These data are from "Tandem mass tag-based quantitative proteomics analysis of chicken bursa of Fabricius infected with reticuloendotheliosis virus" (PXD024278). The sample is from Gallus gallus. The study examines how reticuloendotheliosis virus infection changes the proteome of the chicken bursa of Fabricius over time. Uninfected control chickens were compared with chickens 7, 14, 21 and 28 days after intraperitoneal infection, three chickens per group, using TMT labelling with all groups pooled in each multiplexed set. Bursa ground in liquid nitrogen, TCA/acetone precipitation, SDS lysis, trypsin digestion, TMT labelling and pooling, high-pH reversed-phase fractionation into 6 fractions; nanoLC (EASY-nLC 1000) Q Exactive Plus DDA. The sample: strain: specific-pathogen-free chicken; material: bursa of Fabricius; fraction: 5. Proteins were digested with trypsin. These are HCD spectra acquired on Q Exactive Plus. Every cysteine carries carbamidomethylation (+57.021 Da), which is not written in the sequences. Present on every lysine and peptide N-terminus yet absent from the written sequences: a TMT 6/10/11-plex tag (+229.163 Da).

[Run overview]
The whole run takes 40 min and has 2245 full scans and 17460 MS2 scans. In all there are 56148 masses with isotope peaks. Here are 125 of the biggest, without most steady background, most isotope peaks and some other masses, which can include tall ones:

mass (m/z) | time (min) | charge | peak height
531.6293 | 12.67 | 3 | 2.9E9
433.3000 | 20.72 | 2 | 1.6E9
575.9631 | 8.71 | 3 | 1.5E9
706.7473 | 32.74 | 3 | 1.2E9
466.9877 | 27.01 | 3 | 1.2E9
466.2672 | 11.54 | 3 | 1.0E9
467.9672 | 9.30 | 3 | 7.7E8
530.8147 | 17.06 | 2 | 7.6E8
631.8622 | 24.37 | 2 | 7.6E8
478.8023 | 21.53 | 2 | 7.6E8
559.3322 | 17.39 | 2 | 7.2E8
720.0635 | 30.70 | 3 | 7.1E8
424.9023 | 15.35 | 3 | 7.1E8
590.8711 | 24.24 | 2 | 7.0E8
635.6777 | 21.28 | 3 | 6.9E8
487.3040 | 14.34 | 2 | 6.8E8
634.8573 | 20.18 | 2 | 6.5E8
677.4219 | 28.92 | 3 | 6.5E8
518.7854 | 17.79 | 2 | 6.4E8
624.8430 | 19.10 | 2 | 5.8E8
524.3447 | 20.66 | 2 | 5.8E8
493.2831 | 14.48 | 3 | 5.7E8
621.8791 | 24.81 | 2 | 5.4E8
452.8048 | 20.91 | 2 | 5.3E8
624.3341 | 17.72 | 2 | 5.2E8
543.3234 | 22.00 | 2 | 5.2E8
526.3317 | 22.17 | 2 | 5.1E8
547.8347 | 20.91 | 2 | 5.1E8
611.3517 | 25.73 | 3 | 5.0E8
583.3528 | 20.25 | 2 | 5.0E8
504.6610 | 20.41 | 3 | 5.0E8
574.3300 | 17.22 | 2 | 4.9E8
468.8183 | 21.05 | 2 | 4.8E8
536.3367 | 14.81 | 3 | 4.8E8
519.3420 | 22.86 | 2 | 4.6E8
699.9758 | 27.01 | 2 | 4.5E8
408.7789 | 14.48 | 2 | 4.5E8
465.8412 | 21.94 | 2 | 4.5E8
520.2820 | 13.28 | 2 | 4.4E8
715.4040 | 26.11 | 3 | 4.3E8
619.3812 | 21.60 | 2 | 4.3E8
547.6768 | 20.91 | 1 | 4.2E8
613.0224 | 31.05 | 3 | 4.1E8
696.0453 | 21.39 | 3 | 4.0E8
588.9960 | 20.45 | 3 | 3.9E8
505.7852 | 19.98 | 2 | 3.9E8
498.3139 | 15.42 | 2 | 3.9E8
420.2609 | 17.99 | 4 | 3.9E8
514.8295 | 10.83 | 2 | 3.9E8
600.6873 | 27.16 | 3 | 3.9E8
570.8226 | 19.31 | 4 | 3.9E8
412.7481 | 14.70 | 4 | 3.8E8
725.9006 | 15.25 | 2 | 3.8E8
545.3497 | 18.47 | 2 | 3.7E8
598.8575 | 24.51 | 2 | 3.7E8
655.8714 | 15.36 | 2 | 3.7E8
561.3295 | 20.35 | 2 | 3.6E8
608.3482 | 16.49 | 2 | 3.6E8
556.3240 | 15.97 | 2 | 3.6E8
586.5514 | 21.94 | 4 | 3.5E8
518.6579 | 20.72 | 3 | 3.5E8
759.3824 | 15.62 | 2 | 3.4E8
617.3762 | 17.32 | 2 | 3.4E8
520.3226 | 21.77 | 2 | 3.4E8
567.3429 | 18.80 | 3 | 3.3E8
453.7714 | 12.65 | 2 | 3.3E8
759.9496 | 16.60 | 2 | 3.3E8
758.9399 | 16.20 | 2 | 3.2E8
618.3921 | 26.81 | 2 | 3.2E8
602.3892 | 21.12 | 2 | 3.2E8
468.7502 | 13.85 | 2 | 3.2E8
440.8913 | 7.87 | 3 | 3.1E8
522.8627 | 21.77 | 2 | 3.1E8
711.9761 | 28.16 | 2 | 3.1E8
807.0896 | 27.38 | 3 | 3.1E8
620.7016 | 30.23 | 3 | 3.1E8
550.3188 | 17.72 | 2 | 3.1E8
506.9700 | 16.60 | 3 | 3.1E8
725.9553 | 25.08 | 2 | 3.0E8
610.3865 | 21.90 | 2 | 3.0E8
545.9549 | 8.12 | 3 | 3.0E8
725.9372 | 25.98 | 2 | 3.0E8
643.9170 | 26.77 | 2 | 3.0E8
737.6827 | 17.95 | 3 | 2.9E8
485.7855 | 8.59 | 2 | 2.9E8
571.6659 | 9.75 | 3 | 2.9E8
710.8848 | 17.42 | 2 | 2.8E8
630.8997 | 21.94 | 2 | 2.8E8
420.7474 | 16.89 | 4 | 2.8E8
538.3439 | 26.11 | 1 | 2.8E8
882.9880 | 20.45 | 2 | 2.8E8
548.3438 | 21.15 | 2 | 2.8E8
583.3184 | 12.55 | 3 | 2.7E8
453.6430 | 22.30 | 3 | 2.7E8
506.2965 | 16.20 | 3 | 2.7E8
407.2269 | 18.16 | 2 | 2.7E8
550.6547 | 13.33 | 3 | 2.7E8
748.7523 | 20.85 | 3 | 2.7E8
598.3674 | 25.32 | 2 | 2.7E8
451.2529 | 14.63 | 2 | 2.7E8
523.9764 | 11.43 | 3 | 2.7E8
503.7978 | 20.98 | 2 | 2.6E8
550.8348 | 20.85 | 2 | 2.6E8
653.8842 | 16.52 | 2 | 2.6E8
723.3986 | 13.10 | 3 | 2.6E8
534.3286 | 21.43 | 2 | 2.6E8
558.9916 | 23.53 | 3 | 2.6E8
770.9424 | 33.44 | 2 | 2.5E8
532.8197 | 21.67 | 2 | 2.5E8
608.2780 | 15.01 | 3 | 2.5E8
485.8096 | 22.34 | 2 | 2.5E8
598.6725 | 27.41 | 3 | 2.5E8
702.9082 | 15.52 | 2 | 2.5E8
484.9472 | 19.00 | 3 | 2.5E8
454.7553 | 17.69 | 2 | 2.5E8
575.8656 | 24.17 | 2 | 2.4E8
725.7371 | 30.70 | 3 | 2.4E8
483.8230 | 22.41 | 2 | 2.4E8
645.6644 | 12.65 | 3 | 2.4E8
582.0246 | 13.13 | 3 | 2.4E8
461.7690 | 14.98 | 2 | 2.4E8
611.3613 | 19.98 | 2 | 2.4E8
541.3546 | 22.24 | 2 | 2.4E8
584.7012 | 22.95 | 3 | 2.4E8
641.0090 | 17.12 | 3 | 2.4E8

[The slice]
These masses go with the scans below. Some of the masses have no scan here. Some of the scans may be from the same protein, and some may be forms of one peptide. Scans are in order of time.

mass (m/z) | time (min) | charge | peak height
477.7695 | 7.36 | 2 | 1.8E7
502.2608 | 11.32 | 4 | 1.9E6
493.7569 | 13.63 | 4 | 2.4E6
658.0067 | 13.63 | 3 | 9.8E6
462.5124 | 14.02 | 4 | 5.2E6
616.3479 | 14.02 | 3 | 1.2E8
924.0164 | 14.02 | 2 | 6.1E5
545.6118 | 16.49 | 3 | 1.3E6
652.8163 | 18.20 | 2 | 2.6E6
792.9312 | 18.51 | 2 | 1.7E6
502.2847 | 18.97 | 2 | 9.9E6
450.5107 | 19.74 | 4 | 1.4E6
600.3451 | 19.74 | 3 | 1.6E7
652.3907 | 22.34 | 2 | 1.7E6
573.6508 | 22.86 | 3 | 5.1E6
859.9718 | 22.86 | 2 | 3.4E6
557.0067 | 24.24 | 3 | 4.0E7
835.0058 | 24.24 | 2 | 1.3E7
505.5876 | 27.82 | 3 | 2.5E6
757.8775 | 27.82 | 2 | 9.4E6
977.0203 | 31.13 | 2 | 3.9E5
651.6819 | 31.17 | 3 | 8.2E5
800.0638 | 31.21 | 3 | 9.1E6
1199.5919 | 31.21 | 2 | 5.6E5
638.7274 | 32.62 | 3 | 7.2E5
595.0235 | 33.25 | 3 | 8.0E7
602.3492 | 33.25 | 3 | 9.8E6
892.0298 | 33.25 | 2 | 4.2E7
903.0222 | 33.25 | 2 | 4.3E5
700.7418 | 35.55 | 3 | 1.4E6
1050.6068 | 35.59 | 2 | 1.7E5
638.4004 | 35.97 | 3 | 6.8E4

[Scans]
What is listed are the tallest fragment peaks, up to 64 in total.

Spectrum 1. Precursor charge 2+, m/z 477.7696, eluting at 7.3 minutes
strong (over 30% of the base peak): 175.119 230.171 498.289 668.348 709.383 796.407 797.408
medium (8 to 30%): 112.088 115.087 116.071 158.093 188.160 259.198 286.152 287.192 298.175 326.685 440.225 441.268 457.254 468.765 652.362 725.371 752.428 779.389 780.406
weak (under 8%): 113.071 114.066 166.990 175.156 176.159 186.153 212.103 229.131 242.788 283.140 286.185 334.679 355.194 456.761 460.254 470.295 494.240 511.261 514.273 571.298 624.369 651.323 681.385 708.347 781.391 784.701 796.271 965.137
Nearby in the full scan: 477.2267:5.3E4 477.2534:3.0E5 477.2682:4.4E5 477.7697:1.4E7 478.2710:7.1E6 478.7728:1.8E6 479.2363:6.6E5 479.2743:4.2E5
Peptide: GPGGPGGAR
Confidence in the match: 0.99
Peak assignments: immonium R-NH3 at 112.088, y1-NH3 at 158.093, y1 at 175.119, internal PGG at 212.103, y5^2+ at 229.131, cleaved tag at 230.171, a1 at 259.198, internal PGGA at 283.140, y7^2+ at 286.152, b1 at 287.192, y8^2+ at 334.679, y5-NH3 at 440.225, b3 at 441.268, y5 at 457.254, parent-H2O^2+ at 468.765, a4 at 470.295, b4 at 498.289, y6 at 514.273, y7 at 571.298, a6 at 624.369, y8-NH3 at 651.323, b6 at 652.362, y8 at 668.348, a7 at 681.385, b7 at 709.383

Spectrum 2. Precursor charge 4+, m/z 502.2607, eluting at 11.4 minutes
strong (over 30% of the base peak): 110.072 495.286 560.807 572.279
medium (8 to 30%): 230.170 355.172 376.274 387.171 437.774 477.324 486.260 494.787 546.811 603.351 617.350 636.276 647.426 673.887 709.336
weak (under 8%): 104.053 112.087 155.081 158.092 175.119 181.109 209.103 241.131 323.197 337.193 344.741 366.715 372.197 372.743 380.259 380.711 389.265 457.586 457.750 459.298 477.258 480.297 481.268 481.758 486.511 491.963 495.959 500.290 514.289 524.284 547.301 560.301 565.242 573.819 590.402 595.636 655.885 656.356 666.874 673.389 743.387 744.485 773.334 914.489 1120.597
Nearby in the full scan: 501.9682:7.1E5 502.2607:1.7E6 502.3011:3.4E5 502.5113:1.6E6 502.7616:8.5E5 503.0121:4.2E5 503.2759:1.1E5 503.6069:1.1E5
Peptide: KTAN(+0.98)DMIHAENM(+15.99)R
Confidence in the match: 0.98
Peak assignments: immonium M at 104.053, immonium H at 110.072, immonium R-NH3 at 112.087, y1-NH3 at 158.092, y1 at 175.119, internal HA-CO at 181.109, internal HA at 209.103, cleaved tag at 230.170, b2^2+ at 344.741, y6-CH4SO^2+ at 355.172, y3-CH4SO at 372.197, b3^2+ at 380.259, y6^2+ at 387.171, b4^2+ at 437.774, b8^3+ at 457.586, b9^3+ at 481.268, parent-CH4SO^4+ at 486.260, parent-CH4SO^4+ M+1 at 486.511, b5^2+ at 495.286, b10^3+ at 524.284, b6^2+ at 560.807, y4 at 565.242, y5-CH4SO at 572.279, b7^2+ at 617.350, y5 at 636.276, y6-CH4SO at 709.336, y6 at 773.334, b6 at 1120.597

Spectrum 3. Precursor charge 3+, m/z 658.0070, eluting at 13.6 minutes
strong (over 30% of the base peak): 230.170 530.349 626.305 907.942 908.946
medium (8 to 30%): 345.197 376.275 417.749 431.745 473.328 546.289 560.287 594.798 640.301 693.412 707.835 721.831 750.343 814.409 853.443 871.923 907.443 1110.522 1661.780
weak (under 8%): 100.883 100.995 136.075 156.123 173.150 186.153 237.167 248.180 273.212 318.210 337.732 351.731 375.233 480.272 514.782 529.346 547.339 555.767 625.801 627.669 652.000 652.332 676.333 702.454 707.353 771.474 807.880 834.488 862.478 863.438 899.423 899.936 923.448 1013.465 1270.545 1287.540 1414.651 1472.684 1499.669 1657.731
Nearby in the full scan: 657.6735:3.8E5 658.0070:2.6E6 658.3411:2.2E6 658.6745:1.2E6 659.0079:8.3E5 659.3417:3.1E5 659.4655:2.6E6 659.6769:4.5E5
Peptide: DKCPCCYGPK
Confidence in the match: 0.99
Peak assignments: immonium Y at 136.075, cleaved tag at 230.170, y2^2+ at 237.167, b1 at 345.197, b2^2+ at 351.731, y1 at 376.275, b3^2+ at 431.745, y2 at 473.328, b4^2+ at 480.272, y3 at 530.349, y7^2+ at 555.767, b5^2+ at 560.287, b6^2+ at 640.301, parent-H2O^3+ at 652.000, parent-NH3^3+ at 652.332, y4 at 693.412, b2 at 702.454, b7^2+ at 721.831, b8^2+ at 750.343, y9^2+ at 814.409, a3 at 834.488, y5 at 853.443, b3 at 862.478, y6 at 1013.465, y7 at 1110.522, y8 at 1270.545, b8 at 1499.669

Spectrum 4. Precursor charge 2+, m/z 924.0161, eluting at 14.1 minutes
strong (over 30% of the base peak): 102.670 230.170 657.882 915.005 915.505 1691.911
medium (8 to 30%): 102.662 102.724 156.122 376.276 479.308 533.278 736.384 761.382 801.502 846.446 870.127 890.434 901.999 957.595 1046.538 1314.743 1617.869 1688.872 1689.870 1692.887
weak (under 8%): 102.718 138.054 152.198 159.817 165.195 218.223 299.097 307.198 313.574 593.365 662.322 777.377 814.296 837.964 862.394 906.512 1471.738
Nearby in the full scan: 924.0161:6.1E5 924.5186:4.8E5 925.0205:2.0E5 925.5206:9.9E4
Peptide: STDEVERPSGALK
Confidence in the match: 0.98
Peak assignments: cleaved tag at 230.170, y1 at 376.276, y7^2+ at 479.308, b3 at 533.278, y9^2+ at 593.365, y10^2+ at 657.882, b4 at 662.322, b12^2+ at 736.384, b5 at 761.382, y6 at 801.502, b6 at 890.434, parent-H2O^2+ at 915.005, parent-NH3^2+ at 915.505, y7 at 957.595, b7 at 1046.538, y10 at 1314.743, b12 at 1471.738

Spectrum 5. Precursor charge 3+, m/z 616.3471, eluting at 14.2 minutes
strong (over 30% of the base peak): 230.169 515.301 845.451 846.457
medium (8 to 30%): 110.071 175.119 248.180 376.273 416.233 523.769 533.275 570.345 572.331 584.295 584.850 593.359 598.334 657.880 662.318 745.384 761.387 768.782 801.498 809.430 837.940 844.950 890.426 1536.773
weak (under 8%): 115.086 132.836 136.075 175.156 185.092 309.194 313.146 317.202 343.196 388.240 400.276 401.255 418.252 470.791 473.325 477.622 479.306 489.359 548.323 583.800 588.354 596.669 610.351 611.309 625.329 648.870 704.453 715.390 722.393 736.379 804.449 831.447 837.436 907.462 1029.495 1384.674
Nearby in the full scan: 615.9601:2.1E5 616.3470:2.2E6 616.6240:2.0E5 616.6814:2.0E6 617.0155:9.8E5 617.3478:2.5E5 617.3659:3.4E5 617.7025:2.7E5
The same neutral mass as scan 4, in a different charge state and at about the same time. The peaks in common include scan 4's b5, b6, b12^2+, y1, y6, y7^2+, y9^2+ and y10^2+.
Peptide: STDEVERPSGALK
Confidence in the match: 0.99
Peak assignments: cleaved tag at 230.169, b1 at 317.202, y1 at 376.273, y6^2+ at 401.255, b2 at 418.252, y7-NH3^2+ at 470.791, y7^2+ at 479.306, y2 at 489.359, b7^2+ at 523.769, b3 at 533.275, y9-NH3^2+ at 584.850, y9^2+ at 593.359, parent-H2O^3+ at 610.351, y10-H2O^2+ at 648.870, y10^2+ at 657.880, b4 at 662.318, y5 at 704.453, y11^2+ at 715.390, b12^2+ at 736.379, b5 at 761.387, y6 at 801.498, b6 at 890.426, b7-NH3 at 1029.495

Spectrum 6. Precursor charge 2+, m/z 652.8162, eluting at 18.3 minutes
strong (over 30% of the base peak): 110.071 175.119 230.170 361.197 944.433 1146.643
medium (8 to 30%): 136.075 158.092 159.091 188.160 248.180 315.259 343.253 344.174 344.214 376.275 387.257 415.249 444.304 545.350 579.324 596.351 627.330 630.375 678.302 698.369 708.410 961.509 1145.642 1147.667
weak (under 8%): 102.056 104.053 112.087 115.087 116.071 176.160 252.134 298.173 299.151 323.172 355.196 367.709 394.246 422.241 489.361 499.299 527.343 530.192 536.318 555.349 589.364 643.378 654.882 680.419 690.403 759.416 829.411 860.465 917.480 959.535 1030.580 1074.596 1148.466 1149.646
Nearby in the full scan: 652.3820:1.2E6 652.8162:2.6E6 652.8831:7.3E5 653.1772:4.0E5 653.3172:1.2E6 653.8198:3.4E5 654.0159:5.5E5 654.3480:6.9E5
Peptide: GGAPDAMDWR
Confidence in the match: 0.99
Peak assignments: immonium M at 104.053, immonium R-NH3 at 112.087, y1-NH3 at 158.092, immonium W at 159.091, y1 at 175.119, cleaved tag at 230.170, y2-NH3 at 344.174, b2 at 344.214, y2 at 361.197, a3 at 387.257, b3 at 415.249, internal PDAMD at 530.192, b5 at 627.330, y5 at 678.302, b6 at 698.369, b7 at 829.411, b8 at 944.433

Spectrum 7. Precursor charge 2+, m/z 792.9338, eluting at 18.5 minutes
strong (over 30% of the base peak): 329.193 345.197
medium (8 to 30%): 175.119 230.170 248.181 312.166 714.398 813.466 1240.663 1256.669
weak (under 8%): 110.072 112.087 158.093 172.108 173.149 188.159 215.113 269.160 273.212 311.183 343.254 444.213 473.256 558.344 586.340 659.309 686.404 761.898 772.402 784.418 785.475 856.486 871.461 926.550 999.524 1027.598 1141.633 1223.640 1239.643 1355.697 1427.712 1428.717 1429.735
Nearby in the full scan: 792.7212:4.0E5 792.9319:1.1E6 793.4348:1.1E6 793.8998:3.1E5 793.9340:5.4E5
Peptide: N(+0.98)QLQVITNDPGR
Confidence in the match: 0.99
Peak assignments: immonium R-NH3 at 112.087, y1-NH3 at 158.093, y1 at 175.119, y2-NH3 at 215.113, cleaved tag at 230.170, y3-H2O at 311.183, y3-NH3 at 312.166, y3 at 329.193, b1 at 345.197, b2 at 473.256, a3 at 558.344, b3 at 586.340, y6 at 659.309, a4 at 686.404, b4 at 714.398, parent-NH3^2+ at 784.418, a5 at 785.475, b5 at 813.466, y8 at 871.461, b6 at 926.550, y9 at 999.524, b7 at 1027.598, b8 at 1141.633, y11-NH3 at 1223.640, b9-NH3 at 1239.643, y11 at 1240.663, b9 at 1256.669

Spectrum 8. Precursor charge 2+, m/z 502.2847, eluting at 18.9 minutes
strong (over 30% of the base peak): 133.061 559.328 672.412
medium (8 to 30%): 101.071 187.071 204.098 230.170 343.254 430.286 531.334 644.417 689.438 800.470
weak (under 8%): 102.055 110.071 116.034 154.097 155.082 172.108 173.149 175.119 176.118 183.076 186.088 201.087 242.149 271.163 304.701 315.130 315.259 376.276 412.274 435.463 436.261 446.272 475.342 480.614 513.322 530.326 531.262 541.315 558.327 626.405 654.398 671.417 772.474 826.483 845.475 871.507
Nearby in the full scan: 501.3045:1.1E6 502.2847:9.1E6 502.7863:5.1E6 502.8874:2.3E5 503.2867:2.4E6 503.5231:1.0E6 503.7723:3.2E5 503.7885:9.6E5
Peptide: ISELQAN
Confidence in the match: 0.99
Peak assignments: immonium Q at 101.071, immonium E at 102.055, y1-NH3 at 116.034, y1 at 133.061, y2-H2O at 186.088, y2-NH3 at 187.071, y2 at 204.098, cleaved tag at 230.170, internal LQ at 242.149, y3-NH3 at 315.130, a1 at 315.259, b1 at 343.254, b2-H2O at 412.274, b2 at 430.286, a3 at 531.334, b3-H2O at 541.315, b3 at 559.328, a4 at 644.417, b4-H2O at 654.398, b4 at 672.412, a5 at 772.474, b5 at 800.470, b6 at 871.507

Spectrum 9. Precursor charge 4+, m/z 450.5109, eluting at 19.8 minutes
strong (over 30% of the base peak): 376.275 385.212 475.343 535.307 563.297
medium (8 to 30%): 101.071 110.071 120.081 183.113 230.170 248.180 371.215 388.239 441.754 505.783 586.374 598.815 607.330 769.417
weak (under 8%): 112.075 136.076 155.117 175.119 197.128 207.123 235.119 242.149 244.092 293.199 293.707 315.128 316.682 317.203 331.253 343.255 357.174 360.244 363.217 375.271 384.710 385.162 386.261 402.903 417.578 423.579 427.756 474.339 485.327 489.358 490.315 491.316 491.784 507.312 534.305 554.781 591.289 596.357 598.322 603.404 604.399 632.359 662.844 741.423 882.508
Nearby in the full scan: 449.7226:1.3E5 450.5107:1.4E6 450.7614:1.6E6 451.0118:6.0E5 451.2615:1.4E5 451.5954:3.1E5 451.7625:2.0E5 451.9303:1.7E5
Peptide: SAFPHLQDAQVK
Confidence in the match: 0.99
Peak assignments: immonium Q at 101.071, immonium H at 110.071, immonium F at 120.081, internal PH-CO at 207.123, cleaved tag at 230.170, internal PH at 235.119, internal LQ at 242.149, internal QD at 244.092, internal QDA at 315.128, b1 at 317.203, internal LQD at 357.174, a2 at 360.244, y1 at 376.275, b5^2+ at 385.212, b2 at 388.239, b6^2+ at 441.754, y2 at 475.343, b7^2+ at 505.783, a3 at 507.312, b3 at 535.307, b8-NH3^2+ at 554.781, b8^2+ at 563.297, y3-NH3 at 586.374, internal PHLQD at 591.289, b9^2+ at 598.815, y3 at 603.404, b4 at 632.359, b10^2+ at 662.844, a5 at 741.423, b5 at 769.417, b6 at 882.508

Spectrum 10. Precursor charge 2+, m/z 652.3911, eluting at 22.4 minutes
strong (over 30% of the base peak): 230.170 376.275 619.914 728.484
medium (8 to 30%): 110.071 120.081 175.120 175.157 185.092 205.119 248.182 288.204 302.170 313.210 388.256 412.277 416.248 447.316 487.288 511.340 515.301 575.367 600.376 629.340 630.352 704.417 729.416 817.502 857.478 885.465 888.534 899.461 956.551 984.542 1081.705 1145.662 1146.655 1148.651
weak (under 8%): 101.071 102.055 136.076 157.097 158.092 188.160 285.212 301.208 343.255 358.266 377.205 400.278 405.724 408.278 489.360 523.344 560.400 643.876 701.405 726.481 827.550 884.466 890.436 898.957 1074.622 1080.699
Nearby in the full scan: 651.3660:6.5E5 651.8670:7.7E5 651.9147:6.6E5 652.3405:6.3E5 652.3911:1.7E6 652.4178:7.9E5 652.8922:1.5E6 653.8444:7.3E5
Peptide: WALEQAK
Confidence in the match: 0.99
Peak assignments: immonium Q at 101.071, immonium E at 102.055, cleaved tag at 230.170, y1-H2O at 358.266, y1 at 376.275, a1 at 388.256, b1 at 416.248, y2 at 447.316, b2 at 487.288, y3 at 575.367, b3 at 600.376, parent-NH3^2+ at 643.876, y4 at 704.417, b4 at 729.416, y5 at 817.502, b5 at 857.478, y6 at 888.534

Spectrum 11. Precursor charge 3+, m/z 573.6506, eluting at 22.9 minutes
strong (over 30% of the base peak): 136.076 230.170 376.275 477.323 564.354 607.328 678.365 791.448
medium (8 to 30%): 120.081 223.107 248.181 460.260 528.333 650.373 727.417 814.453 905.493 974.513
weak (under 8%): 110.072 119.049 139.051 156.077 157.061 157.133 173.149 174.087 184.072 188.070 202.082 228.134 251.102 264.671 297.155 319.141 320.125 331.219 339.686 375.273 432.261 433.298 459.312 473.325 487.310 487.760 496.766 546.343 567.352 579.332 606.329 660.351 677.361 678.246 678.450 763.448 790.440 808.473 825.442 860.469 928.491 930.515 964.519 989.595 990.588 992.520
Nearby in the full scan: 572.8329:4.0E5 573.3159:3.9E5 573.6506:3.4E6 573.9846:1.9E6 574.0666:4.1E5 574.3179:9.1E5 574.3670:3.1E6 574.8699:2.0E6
Peptide: TEFALNSYSTK
Confidence in the match: 0.99
Peak assignments: immonium F at 120.081, immonium Y at 136.076, internal NS-CO at 174.087, internal NS-H2O at 184.072, internal NS at 202.082, internal SY-CO at 223.107, internal LN at 228.134, cleaved tag at 230.170, internal SY at 251.102, b1 at 331.219, y1 at 376.275, a2 at 432.261, y2-H2O at 459.312, b2 at 460.260, y2 at 477.323, y3-H2O at 546.343, y3 at 564.354, a3 at 579.332, b3 at 607.328, a4 at 650.373, b4-H2O at 660.351, b4 at 678.365, y4 at 727.417, a5 at 763.448, b5 at 791.448, y5 at 814.453, b6 at 905.493, y6 at 928.491, b7-H2O at 974.513, b7 at 992.520

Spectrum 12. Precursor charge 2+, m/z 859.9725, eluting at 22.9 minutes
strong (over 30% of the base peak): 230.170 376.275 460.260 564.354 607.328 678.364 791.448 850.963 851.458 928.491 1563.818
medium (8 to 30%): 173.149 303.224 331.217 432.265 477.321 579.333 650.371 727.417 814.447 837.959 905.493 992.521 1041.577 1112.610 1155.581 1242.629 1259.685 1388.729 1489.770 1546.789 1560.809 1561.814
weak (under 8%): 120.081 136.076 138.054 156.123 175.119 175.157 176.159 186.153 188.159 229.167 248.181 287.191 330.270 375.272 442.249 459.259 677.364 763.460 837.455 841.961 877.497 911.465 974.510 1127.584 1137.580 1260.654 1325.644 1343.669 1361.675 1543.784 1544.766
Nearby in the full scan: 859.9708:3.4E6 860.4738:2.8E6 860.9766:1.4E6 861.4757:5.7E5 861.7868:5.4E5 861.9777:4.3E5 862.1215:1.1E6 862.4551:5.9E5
Same neutral mass as scan 11, at another charge and at about the same time. Recurring here: that scan's b6, b7, y1, y2, y3, y4, y5 and y6.
Peptide: TEFALNSYSTK
Confidence in the match: 0.99
Peak assignments: immonium F at 120.081, immonium Y at 136.076, cleaved tag at 230.170, a1 at 303.224, b1 at 331.217, y1 at 376.275, a2 at 432.265, b2-H2O at 442.249, b2 at 460.260, y2 at 477.321, y3 at 564.354, a3 at 579.333, b3 at 607.328, a4 at 650.371, b4 at 678.364, y4 at 727.417, b5 at 791.448, y5 at 814.447, parent-H2O^2+ at 850.963, parent-NH3^2+ at 851.458, a6 at 877.497, b6 at 905.493, y6-NH3 at 911.465, y6 at 928.491, b7-H2O at 974.510, b7 at 992.521, y7 at 1041.577, y8 at 1112.610, a8 at 1127.584, b8-H2O at 1137.580, b8 at 1155.581, b9 at 1242.629, y9 at 1259.685, b10-H2O at 1325.644, b10 at 1343.669, y10 at 1388.729

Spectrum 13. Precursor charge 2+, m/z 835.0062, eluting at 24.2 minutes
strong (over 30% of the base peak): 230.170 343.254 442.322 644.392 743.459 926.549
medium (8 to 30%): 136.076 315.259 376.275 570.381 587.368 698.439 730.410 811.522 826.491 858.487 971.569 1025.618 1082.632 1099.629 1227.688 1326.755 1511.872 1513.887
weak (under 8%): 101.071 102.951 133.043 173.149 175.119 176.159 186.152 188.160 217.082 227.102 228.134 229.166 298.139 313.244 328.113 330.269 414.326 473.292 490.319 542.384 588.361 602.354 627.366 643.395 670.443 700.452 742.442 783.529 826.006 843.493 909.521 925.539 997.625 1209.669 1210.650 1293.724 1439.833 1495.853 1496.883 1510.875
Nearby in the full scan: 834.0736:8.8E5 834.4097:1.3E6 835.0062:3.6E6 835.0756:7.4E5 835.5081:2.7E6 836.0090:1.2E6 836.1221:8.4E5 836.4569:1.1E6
Peptide: IVQQLDVGPNK
Confidence in the match: 0.99
Peak assignments: immonium Q at 101.071, internal VQ at 228.134, cleaved tag at 230.170, a1 at 315.259, b1 at 343.254, y1 at 376.275, a2 at 414.326, b2 at 442.322, y2-NH3 at 473.292, y2 at 490.319, a3 at 542.384, b3 at 570.381, y3 at 587.368, y4-NH3 at 627.366, y4 at 644.392, a4 at 670.443, b4 at 698.439, y5 at 743.459, a5 at 783.529, b5 at 811.522, parent-H2O^2+ at 826.006, parent-NH3^2+ at 826.491, y6 at 858.487, b6-NH3 at 909.521, b6 at 926.549, y7 at 971.569, a7 at 997.625, b7 at 1025.618, b8 at 1082.632, y8 at 1099.629, y9-H2O at 1209.669, y9-NH3 at 1210.650, y9 at 1227.688, b10 at 1293.724, y10 at 1326.755

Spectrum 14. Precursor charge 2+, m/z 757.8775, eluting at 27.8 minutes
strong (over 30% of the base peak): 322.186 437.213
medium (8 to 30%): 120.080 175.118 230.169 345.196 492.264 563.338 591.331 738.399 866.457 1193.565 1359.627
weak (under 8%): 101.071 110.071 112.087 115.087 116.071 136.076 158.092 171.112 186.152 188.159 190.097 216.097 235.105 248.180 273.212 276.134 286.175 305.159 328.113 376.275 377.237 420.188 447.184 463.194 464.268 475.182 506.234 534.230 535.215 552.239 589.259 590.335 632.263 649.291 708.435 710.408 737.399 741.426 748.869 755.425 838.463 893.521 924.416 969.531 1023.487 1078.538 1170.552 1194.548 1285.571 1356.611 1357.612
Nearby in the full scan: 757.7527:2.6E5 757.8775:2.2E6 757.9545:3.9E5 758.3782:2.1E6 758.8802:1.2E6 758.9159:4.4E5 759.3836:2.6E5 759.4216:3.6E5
Peptide: DFVFQPN(+0.98)DFR
Confidence in the match: 0.99
Peak assignments: immonium Q at 101.071, immonium R-NH3 at 112.087, immonium F at 120.080, y1-NH3 at 158.092, y1 at 175.118, cleaved tag at 230.169, internal FQ at 276.134, y2-NH3 at 305.159, y2 at 322.186, internal PN(+0.98)D at 328.113, b1 at 345.196, y3-NH3 at 420.188, y3 at 437.213, a2 at 464.268, internal PN(+0.98)DF at 475.182, b2 at 492.264, y4-H2O at 534.230, y4-NH3 at 535.215, y4 at 552.239, a3 at 563.338, b3 at 591.331, y5-NH3 at 632.263, y5 at 649.291, a4 at 710.408, b4 at 738.399, parent-H2O^2+ at 748.869, a5 at 838.463, b5 at 866.457, y7 at 924.416, y8 at 1023.487, b7 at 1078.538, y9 at 1170.552, b8 at 1193.565

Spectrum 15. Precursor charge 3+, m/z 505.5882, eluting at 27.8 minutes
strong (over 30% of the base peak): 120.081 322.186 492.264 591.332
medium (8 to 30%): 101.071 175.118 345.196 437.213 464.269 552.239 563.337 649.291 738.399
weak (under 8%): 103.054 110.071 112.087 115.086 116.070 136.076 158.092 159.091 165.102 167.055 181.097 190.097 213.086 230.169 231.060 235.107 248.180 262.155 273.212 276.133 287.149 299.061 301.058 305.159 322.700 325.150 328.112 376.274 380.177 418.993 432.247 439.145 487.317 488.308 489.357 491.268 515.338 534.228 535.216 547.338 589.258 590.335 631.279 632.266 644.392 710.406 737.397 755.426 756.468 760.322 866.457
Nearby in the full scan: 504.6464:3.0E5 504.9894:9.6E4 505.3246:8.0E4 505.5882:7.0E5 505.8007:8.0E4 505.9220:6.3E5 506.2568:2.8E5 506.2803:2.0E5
The same neutral mass as scan 14, at another charge and at about the same time. The peaks in common include scan 14's b3, b4, b5, y1, y2, y3, y4 and y5.
Peptide: DFVFQPN(+0.98)DFR
Confidence in the match: 0.90
Peak assignments: immonium Q at 101.071, immonium R-NH3 at 112.087, immonium F at 120.081, y1-NH3 at 158.092, y1 at 175.118, internal PN(+0.98) at 213.086, cleaved tag at 230.169, internal N(+0.98)D at 231.060, internal FQ at 276.133, y2-NH3 at 305.159, y2 at 322.186, y5^2+ at 325.150, internal PN(+0.98)D at 328.112, b1 at 345.196, y6-H2O^2+ at 380.177, y3 at 437.213, a2 at 464.269, b2 at 492.264, y4-H2O at 534.228, y4-NH3 at 535.216, y4 at 552.239, a3 at 563.337, b3 at 591.332, y5-H2O at 631.279, y5-NH3 at 632.266, y5 at 649.291, a4 at 710.406, b4 at 738.399, y6-NH3 at 760.322, b5 at 866.457

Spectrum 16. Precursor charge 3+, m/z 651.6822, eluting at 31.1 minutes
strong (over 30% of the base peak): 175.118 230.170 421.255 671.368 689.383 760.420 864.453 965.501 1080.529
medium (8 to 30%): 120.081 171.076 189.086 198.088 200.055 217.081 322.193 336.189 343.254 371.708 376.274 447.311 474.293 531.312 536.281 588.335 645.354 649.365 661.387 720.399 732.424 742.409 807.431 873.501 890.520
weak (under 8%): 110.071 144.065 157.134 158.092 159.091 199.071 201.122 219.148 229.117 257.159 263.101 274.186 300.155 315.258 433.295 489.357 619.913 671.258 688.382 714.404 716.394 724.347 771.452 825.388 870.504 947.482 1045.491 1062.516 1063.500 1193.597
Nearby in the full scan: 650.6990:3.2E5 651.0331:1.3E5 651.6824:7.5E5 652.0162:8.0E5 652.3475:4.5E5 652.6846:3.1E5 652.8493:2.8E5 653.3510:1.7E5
Peptide: LMGGTALN(+0.98)TGSALDFVR
Confidence in the match: 0.99
Peak assignments: immonium F at 120.081, y1-NH3 at 158.092, y1 at 175.118, internal N(+0.98)T-CO at 189.086, internal N(+0.98)T-H2O at 199.071, internal LN(+0.98)-CO at 201.122, internal N(+0.98)T at 217.081, internal LN(+0.98) at 229.117, cleaved tag at 230.170, y2-NH3 at 257.159, internal DF at 263.101, y2 at 274.186, internal ALN(+0.98) at 300.155, a1 at 315.258, b1 at 343.254, y3 at 421.255, b2 at 474.293, b3 at 531.312, y4 at 536.281, b4 at 588.335, y5 at 649.365, a5 at 661.387, b5-H2O at 671.368, b5 at 689.383, y6 at 720.399, a6 at 732.424, b6-H2O at 742.409, b6 at 760.420, y7 at 807.431, y8 at 864.453, b7 at 873.501, y9-H2O at 947.482, y9 at 965.501, y10-H2O at 1062.516, y10-NH3 at 1063.500, y10 at 1080.529

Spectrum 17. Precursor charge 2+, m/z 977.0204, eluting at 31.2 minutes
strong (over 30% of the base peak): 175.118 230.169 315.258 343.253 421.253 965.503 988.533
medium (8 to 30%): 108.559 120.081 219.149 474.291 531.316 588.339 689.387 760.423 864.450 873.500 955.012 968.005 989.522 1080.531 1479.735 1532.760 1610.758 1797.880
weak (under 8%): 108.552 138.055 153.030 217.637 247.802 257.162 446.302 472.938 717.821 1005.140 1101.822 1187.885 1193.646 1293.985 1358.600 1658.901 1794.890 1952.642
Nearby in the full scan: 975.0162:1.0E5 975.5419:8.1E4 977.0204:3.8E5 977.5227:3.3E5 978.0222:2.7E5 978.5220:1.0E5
Same neutral mass as scan 16, at another charge and at about the same time. The peaks in common include scan 16's b5, b6, b7, y1, y3, y8, y9 and y10.
Peptide: LMGGTALN(+0.98)TGSALDFVR
Confidence in the match: 0.99
Peak assignments: immonium F at 120.081, y1 at 175.118, cleaved tag at 230.169, y2-NH3 at 257.162, a1 at 315.258, b1 at 343.253, y3 at 421.253, a2 at 446.302, b2 at 474.291, b3 at 531.316, b4 at 588.339, b5 at 689.387, b6 at 760.423, y8 at 864.450, b7 at 873.500, y9 at 965.503, parent-H2O^2+ at 968.005, b8 at 988.533, y10 at 1080.531, y15 at 1479.735, b14 at 1532.760, y16 at 1610.758

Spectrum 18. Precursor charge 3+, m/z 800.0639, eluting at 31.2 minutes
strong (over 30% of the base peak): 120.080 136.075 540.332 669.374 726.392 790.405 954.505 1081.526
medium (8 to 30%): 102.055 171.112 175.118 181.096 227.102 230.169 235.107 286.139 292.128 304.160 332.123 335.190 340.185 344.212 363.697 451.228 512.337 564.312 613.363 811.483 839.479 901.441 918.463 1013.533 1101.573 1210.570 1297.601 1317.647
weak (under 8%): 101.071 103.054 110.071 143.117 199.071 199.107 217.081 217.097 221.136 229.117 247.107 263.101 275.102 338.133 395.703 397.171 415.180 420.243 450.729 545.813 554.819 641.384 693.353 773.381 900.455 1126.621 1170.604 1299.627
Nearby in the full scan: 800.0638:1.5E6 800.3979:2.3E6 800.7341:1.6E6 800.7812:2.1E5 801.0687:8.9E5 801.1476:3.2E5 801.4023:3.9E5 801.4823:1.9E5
Peptide: GGPVEGLDFSEYQPELFER
Confidence in the match: 0.99
Peak assignments: immonium Q at 101.071, immonium E at 102.055, immonium F at 120.080, immonium Y at 136.075, internal GL-CO at 143.117, internal GL at 171.112, y1 at 175.118, internal SE-H2O at 199.071, internal PE-CO at 199.107, internal SE at 217.081, internal FS-H2O at 217.097, internal PE at 227.102, internal VE at 229.117, cleaved tag at 230.169, internal FS at 235.107, internal DF at 263.101, internal VEG at 286.139, internal YQ at 292.128, y2 at 304.160, internal PEL at 340.185, b2 at 344.212, y6^2+ at 395.703, internal EGLD at 415.180, y7-H2O^2+ at 450.729, y3 at 451.228, a4 at 512.337, b4 at 540.332, y4 at 564.312, a5 at 641.384, b5 at 669.374, y5 at 693.353, b6 at 726.392, y6-NH3 at 773.381, y6 at 790.405, a7 at 811.483, b7 at 839.479, y7-H2O at 900.455, y7-NH3 at 901.441, y7 at 918.463, b8 at 954.505, y8 at 1081.526, b9 at 1101.573, b10-H2O at 1170.604, y9 at 1210.570, y10 at 1297.601, b11-H2O at 1299.627, b11 at 1317.647

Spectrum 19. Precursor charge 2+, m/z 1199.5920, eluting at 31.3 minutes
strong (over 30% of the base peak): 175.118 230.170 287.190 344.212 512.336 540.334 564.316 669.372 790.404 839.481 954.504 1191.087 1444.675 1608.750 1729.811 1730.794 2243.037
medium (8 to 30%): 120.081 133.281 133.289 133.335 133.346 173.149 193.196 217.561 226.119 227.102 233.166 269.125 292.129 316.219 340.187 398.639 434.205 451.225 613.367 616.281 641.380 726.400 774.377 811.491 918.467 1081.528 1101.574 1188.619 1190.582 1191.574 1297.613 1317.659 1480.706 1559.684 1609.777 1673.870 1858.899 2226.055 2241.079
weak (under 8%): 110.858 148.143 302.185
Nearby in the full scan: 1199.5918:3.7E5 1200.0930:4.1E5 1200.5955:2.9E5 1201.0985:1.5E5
The same neutral mass as scan 18, at another charge and at about the same time. Shared peaks include that scan's b11, y1, y3, y4, y6, y7, y8 and y10.
Peptide: GGPVEGLDFSEYQPELFER
Confidence in the match: 0.99
Peak assignments: immonium F at 120.081, y1 at 175.118, internal QP at 226.119, internal PE at 227.102, cleaved tag at 230.170, b1 at 287.190, internal YQ at 292.129, a2 at 316.219, internal PEL at 340.187, b2 at 344.212, y3-NH3 at 434.205, y3 at 451.225, a4 at 512.336, b4 at 540.334, y4 at 564.316, a5 at 641.380, b5 at 669.372, b6 at 726.400, y6 at 790.404, a7 at 811.491, b7 at 839.481, y7 at 918.467, b8 at 954.504, y8 at 1081.528, b9 at 1101.574, b10 at 1188.619, parent-H2O^2+ at 1190.582, parent-NH3^2+ at 1191.087, y10 at 1297.613, b11 at 1317.659, y11 at 1444.675, b12 at 1480.706, y12 at 1559.684, b13 at 1608.750, y14 at 1729.811

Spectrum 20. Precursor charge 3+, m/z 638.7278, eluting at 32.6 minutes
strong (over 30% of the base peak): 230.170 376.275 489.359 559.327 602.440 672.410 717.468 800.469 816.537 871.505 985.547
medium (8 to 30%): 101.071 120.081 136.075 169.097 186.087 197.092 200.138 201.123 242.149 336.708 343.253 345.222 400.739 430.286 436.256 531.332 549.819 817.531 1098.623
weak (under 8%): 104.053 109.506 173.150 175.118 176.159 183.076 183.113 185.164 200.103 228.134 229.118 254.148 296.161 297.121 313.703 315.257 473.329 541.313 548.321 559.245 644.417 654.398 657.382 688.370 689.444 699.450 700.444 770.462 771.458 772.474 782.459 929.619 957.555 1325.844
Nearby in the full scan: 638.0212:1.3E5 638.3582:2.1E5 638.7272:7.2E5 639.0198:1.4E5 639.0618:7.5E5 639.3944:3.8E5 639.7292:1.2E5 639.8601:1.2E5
Relative to scan 8, the neutral mass is about 910.61 Da heavier. Recurring here: scan 8's b1, b2, b3, b4, b5 and b6.
Peptide: ISELQANIVN(+0.98)LLK
Confidence in the match: 0.99
Peak assignments: immonium Q at 101.071, internal AN at 186.087, internal QA at 200.103, internal NI-CO at 200.138, internal N(+0.98)L-CO at 201.123, internal NI at 228.134, internal N(+0.98)L at 229.118, cleaved tag at 230.170, internal LQ at 242.149, a1 at 315.257, b1 at 343.253, y1 at 376.275, b2 at 430.286, y2 at 489.359, a3 at 531.332, b3-H2O at 541.313, b3 at 559.327, y3 at 602.440, a4 at 644.417, b4-H2O at 654.398, b4 at 672.410, y4-NH3 at 700.444, y4 at 717.468, a5 at 772.474, b5-H2O at 782.459, b5 at 800.469, y5 at 816.537, b6 at 871.505, y6 at 929.619, a7 at 957.555, b7 at 985.547, b8 at 1098.623

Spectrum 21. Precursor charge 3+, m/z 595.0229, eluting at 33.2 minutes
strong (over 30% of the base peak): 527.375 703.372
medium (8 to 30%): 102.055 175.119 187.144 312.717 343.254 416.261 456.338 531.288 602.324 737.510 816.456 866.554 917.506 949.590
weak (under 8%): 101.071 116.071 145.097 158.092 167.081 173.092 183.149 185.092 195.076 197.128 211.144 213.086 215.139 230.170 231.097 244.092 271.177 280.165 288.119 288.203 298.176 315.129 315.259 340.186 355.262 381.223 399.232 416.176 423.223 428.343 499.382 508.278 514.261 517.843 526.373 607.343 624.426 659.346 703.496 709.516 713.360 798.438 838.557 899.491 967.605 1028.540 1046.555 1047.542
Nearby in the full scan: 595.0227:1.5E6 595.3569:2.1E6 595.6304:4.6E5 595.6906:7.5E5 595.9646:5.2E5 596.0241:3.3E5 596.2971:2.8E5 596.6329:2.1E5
Peptide: LLAPIETLTADQIR
Confidence in the match: 0.99
Peak assignments: immonium Q at 101.071, immonium E at 102.055, internal TA-CO at 145.097, y1-NH3 at 158.092, internal TA at 173.092, y1 at 175.119, internal PI-CO at 183.149, internal TL-CO at 187.144, internal TL-H2O at 197.128, internal PI at 211.144, internal ET-H2O at 213.086, internal TL at 215.139, cleaved tag at 230.170, internal ET at 231.097, internal DQ at 244.092, y2-NH3 at 271.177, internal TAD at 288.119, y2 at 288.203, internal ADQ at 315.129, a1 at 315.259, internal PIE at 340.186, b1 at 343.254, y3-NH3 at 399.232, internal TADQ at 416.176, y3 at 416.261, a2 at 428.343, b2 at 456.338, a3 at 499.382, y4-NH3 at 514.261, b3 at 527.375, y4 at 531.288, y5 at 602.324, b4 at 624.426, y6 at 703.372, a5 at 709.516, b5 at 737.510, y7 at 816.456, a6 at 838.557, b6 at 866.554, y8-H2O at 899.491, y8 at 917.506, b7-H2O at 949.590, b7 at 967.605, y9-H2O at 1028.540, y9 at 1046.555

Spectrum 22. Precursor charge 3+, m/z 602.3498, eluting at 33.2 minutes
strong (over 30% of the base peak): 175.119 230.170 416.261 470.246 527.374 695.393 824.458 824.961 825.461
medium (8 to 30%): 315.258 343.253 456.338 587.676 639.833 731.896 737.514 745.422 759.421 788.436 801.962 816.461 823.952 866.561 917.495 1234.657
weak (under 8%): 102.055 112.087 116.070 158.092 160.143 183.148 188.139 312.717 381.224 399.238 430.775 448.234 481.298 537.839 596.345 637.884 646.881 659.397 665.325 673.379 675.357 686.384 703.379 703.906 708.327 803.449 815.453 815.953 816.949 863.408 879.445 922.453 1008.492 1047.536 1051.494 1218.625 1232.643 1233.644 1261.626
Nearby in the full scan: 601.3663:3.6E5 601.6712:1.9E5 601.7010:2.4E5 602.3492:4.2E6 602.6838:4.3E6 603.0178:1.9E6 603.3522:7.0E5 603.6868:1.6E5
Compared with scan 21, this peptide measures about 21.98 Da heavier. Recurring here: that scan's b2, b3, b5, y1, y3, y6, y7 and y8.
Peptide: LLAPIETLTADQIR with a sodium ion in place of a proton (+21.982 Da); the site is not settled
Confidence in the match: 0.90
Peak assignments: immonium R-NH3 at 112.087, y1-NH3 at 158.092, y1 at 175.119, cleaved tag at 230.170, a1 at 315.258, b1 at 343.253, y3-NH3 at 399.238, y3 at 416.261, b2 at 456.338, b3 at 527.374, parent-H2O^3+ at 596.345, y11^2+ at 639.833, y12^2+ at 675.357, y6 at 703.379, y13^2+ at 731.896, b5 at 737.514, y7 at 816.461, y8 at 917.495, y9-NH3 at 1051.494, y11-NH3 at 1261.626

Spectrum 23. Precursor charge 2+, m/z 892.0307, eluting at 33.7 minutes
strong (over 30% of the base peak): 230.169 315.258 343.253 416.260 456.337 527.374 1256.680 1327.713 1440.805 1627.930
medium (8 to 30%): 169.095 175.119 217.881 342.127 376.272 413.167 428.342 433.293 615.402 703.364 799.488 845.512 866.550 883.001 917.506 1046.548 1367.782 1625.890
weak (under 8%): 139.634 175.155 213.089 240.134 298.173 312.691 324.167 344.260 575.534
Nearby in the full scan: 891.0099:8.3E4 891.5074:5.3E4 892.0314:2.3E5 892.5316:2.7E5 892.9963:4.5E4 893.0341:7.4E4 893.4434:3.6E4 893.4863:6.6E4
Same neutral mass as scan 21, at another charge. The peaks in common include that scan's b2, b3, b6, y1, y3, y6, y8 and y9.
Peptide: LLAPIETLTADQIR
Confidence in the match: 0.99
Peak assignments: internal AP at 169.095, y1 at 175.119, cleaved tag at 230.169, a1 at 315.258, b1 at 343.253, y3 at 416.260, a2 at 428.342, b2 at 456.337, b3 at 527.374, y6 at 703.364, b6 at 866.550, y8 at 917.506, y9 at 1046.548, y11 at 1256.680, y12 at 1327.713, b11 at 1367.782, y13 at 1440.805

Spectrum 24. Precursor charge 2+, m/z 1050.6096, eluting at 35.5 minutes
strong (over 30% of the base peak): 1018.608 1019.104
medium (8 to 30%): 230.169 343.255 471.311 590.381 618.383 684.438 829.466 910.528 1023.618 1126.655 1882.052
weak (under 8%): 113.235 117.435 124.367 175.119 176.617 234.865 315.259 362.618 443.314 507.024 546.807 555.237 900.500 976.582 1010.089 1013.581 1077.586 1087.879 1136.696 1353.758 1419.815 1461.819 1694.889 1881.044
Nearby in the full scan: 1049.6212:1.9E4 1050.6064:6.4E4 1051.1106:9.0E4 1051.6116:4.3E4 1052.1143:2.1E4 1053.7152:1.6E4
Peptide: LQFM(+15.99)QAILPEVLSPIR
Confidence in the match: 0.99
Peak assignments: y1 at 175.119, cleaved tag at 230.169, a1 at 315.259, b1 at 343.255, a2 at 443.314, b2 at 471.311, a3 at 590.381, b3 at 618.383, y6 at 684.438, y8 at 910.528, parent-CH4SO^2+ at 1018.608, parent-CH4SO^2+ M+1 at 1019.104, y9 at 1023.618, b7 at 1077.586, y10 at 1136.696

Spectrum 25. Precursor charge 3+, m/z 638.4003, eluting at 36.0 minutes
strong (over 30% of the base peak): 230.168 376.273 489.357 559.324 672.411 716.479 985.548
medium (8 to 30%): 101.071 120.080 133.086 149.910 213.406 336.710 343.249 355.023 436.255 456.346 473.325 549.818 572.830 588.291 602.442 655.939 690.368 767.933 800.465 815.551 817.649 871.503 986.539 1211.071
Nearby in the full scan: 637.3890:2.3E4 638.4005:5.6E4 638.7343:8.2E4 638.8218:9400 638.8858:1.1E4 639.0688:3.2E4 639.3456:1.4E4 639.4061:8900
Compared with scan 20, the neutral mass is about 0.98 Da lighter. The peaks in common include that scan's b3, b4, b5, b6, b7, y1, y2 and y3. Shifted by that mass: that scan's y4 to 716.479, y5 to 815.551.
Peptide: ISELQANIVNLLK
Confidence in the match: 0.99
Peak assignments: immonium Q at 101.071, cleaved tag at 230.168, b1 at 343.249, y1 at 376.273, y2 at 489.357, b3 at 559.324, y3 at 602.442, b4 at 672.411, y4 at 716.479, b5 at 800.465, y5 at 815.551, b6 at 871.503, b7 at 985.548

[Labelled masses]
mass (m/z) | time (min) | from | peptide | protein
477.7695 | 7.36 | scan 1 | GPGGPGGAR | KHDRBS1
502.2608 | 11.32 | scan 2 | KTAN(+0.98)DMIHAENM(+15.99)R | MSN
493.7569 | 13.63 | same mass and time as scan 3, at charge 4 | DKCPCCYGPK | COL6A3
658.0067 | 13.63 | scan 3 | DKCPCCYGPK | COL6A3
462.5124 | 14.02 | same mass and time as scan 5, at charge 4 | STDEVERPSGALK | COL6A3
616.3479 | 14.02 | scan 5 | STDEVERPSGALK | COL6A3
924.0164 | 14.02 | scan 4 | STDEVERPSGALK | COL6A3
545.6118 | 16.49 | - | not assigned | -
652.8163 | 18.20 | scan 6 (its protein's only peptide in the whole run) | GGAPDAMDWR | CTSS (rests on one peptide)
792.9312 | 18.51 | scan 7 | N(+0.98)QLQVITNDPGR | COL6A3
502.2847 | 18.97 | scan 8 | ISELQAN | COL6A3
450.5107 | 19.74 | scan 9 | SAFPHLQDAQVK | XPO1
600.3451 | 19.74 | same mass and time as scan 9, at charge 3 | SAFPHLQDAQVK | XPO1
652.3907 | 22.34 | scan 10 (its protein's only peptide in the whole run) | WALEQAK | HS2ST1 (rests on one peptide)
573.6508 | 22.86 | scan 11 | TEFALNSYSTK | COL6A3
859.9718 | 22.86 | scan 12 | TEFALNSYSTK | COL6A3
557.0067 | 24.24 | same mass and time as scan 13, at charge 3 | IVQQLDVGPNK | COL6A3
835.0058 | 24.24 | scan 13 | IVQQLDVGPNK | COL6A3
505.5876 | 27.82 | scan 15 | DFVFQPN(+0.98)DFR | COL6A3
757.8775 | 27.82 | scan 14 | DFVFQPN(+0.98)DFR | COL6A3
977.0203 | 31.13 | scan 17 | LMGGTALN(+0.98)TGSALDFVR | COL6A3
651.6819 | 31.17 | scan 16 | LMGGTALN(+0.98)TGSALDFVR | COL6A3
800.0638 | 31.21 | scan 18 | GGPVEGLDFSEYQPELFER | COL6A3
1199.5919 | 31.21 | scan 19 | GGPVEGLDFSEYQPELFER | COL6A3
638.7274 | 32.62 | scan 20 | ISELQANIVN(+0.98)LLK | COL6A3
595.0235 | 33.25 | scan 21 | LLAPIETLTADQIR | COL6A3
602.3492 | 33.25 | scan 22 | LLAPIETLTADQIR and a sodium ion in place of a proton (+21.982 Da), position not fixed by the fragments | COL6A3
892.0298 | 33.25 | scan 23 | LLAPIETLTADQIR | COL6A3
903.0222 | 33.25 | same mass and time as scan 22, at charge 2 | LLAPIETLTADQIR, carrying a sodium ion in place of a proton (+21.982 Da) at an undetermined site | COL6A3
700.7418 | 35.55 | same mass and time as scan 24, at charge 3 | LQFM(+15.99)QAILPEVLSPIR | COL6A3
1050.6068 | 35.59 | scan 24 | LQFM(+15.99)QAILPEVLSPIR | COL6A3
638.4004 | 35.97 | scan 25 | ISELQANIVNLLK | COL6A3

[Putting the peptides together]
- Scans 3, 4, 5, 7, 8, 11, 12, 13, 14, 15, 16, 17, 18, 19, 20, 21, 22, 23, 24 and 25: 12 peptides of Collagen alpha-3(VI) chain (COL6A3, P15989). These scans cover residues 291-301, 516-532, 599-624, 957-969, 1007-1019, 1410-1423, 1467-1477, 1586-1597, 1900-1918 and 2390-2399 of its 3137 residues.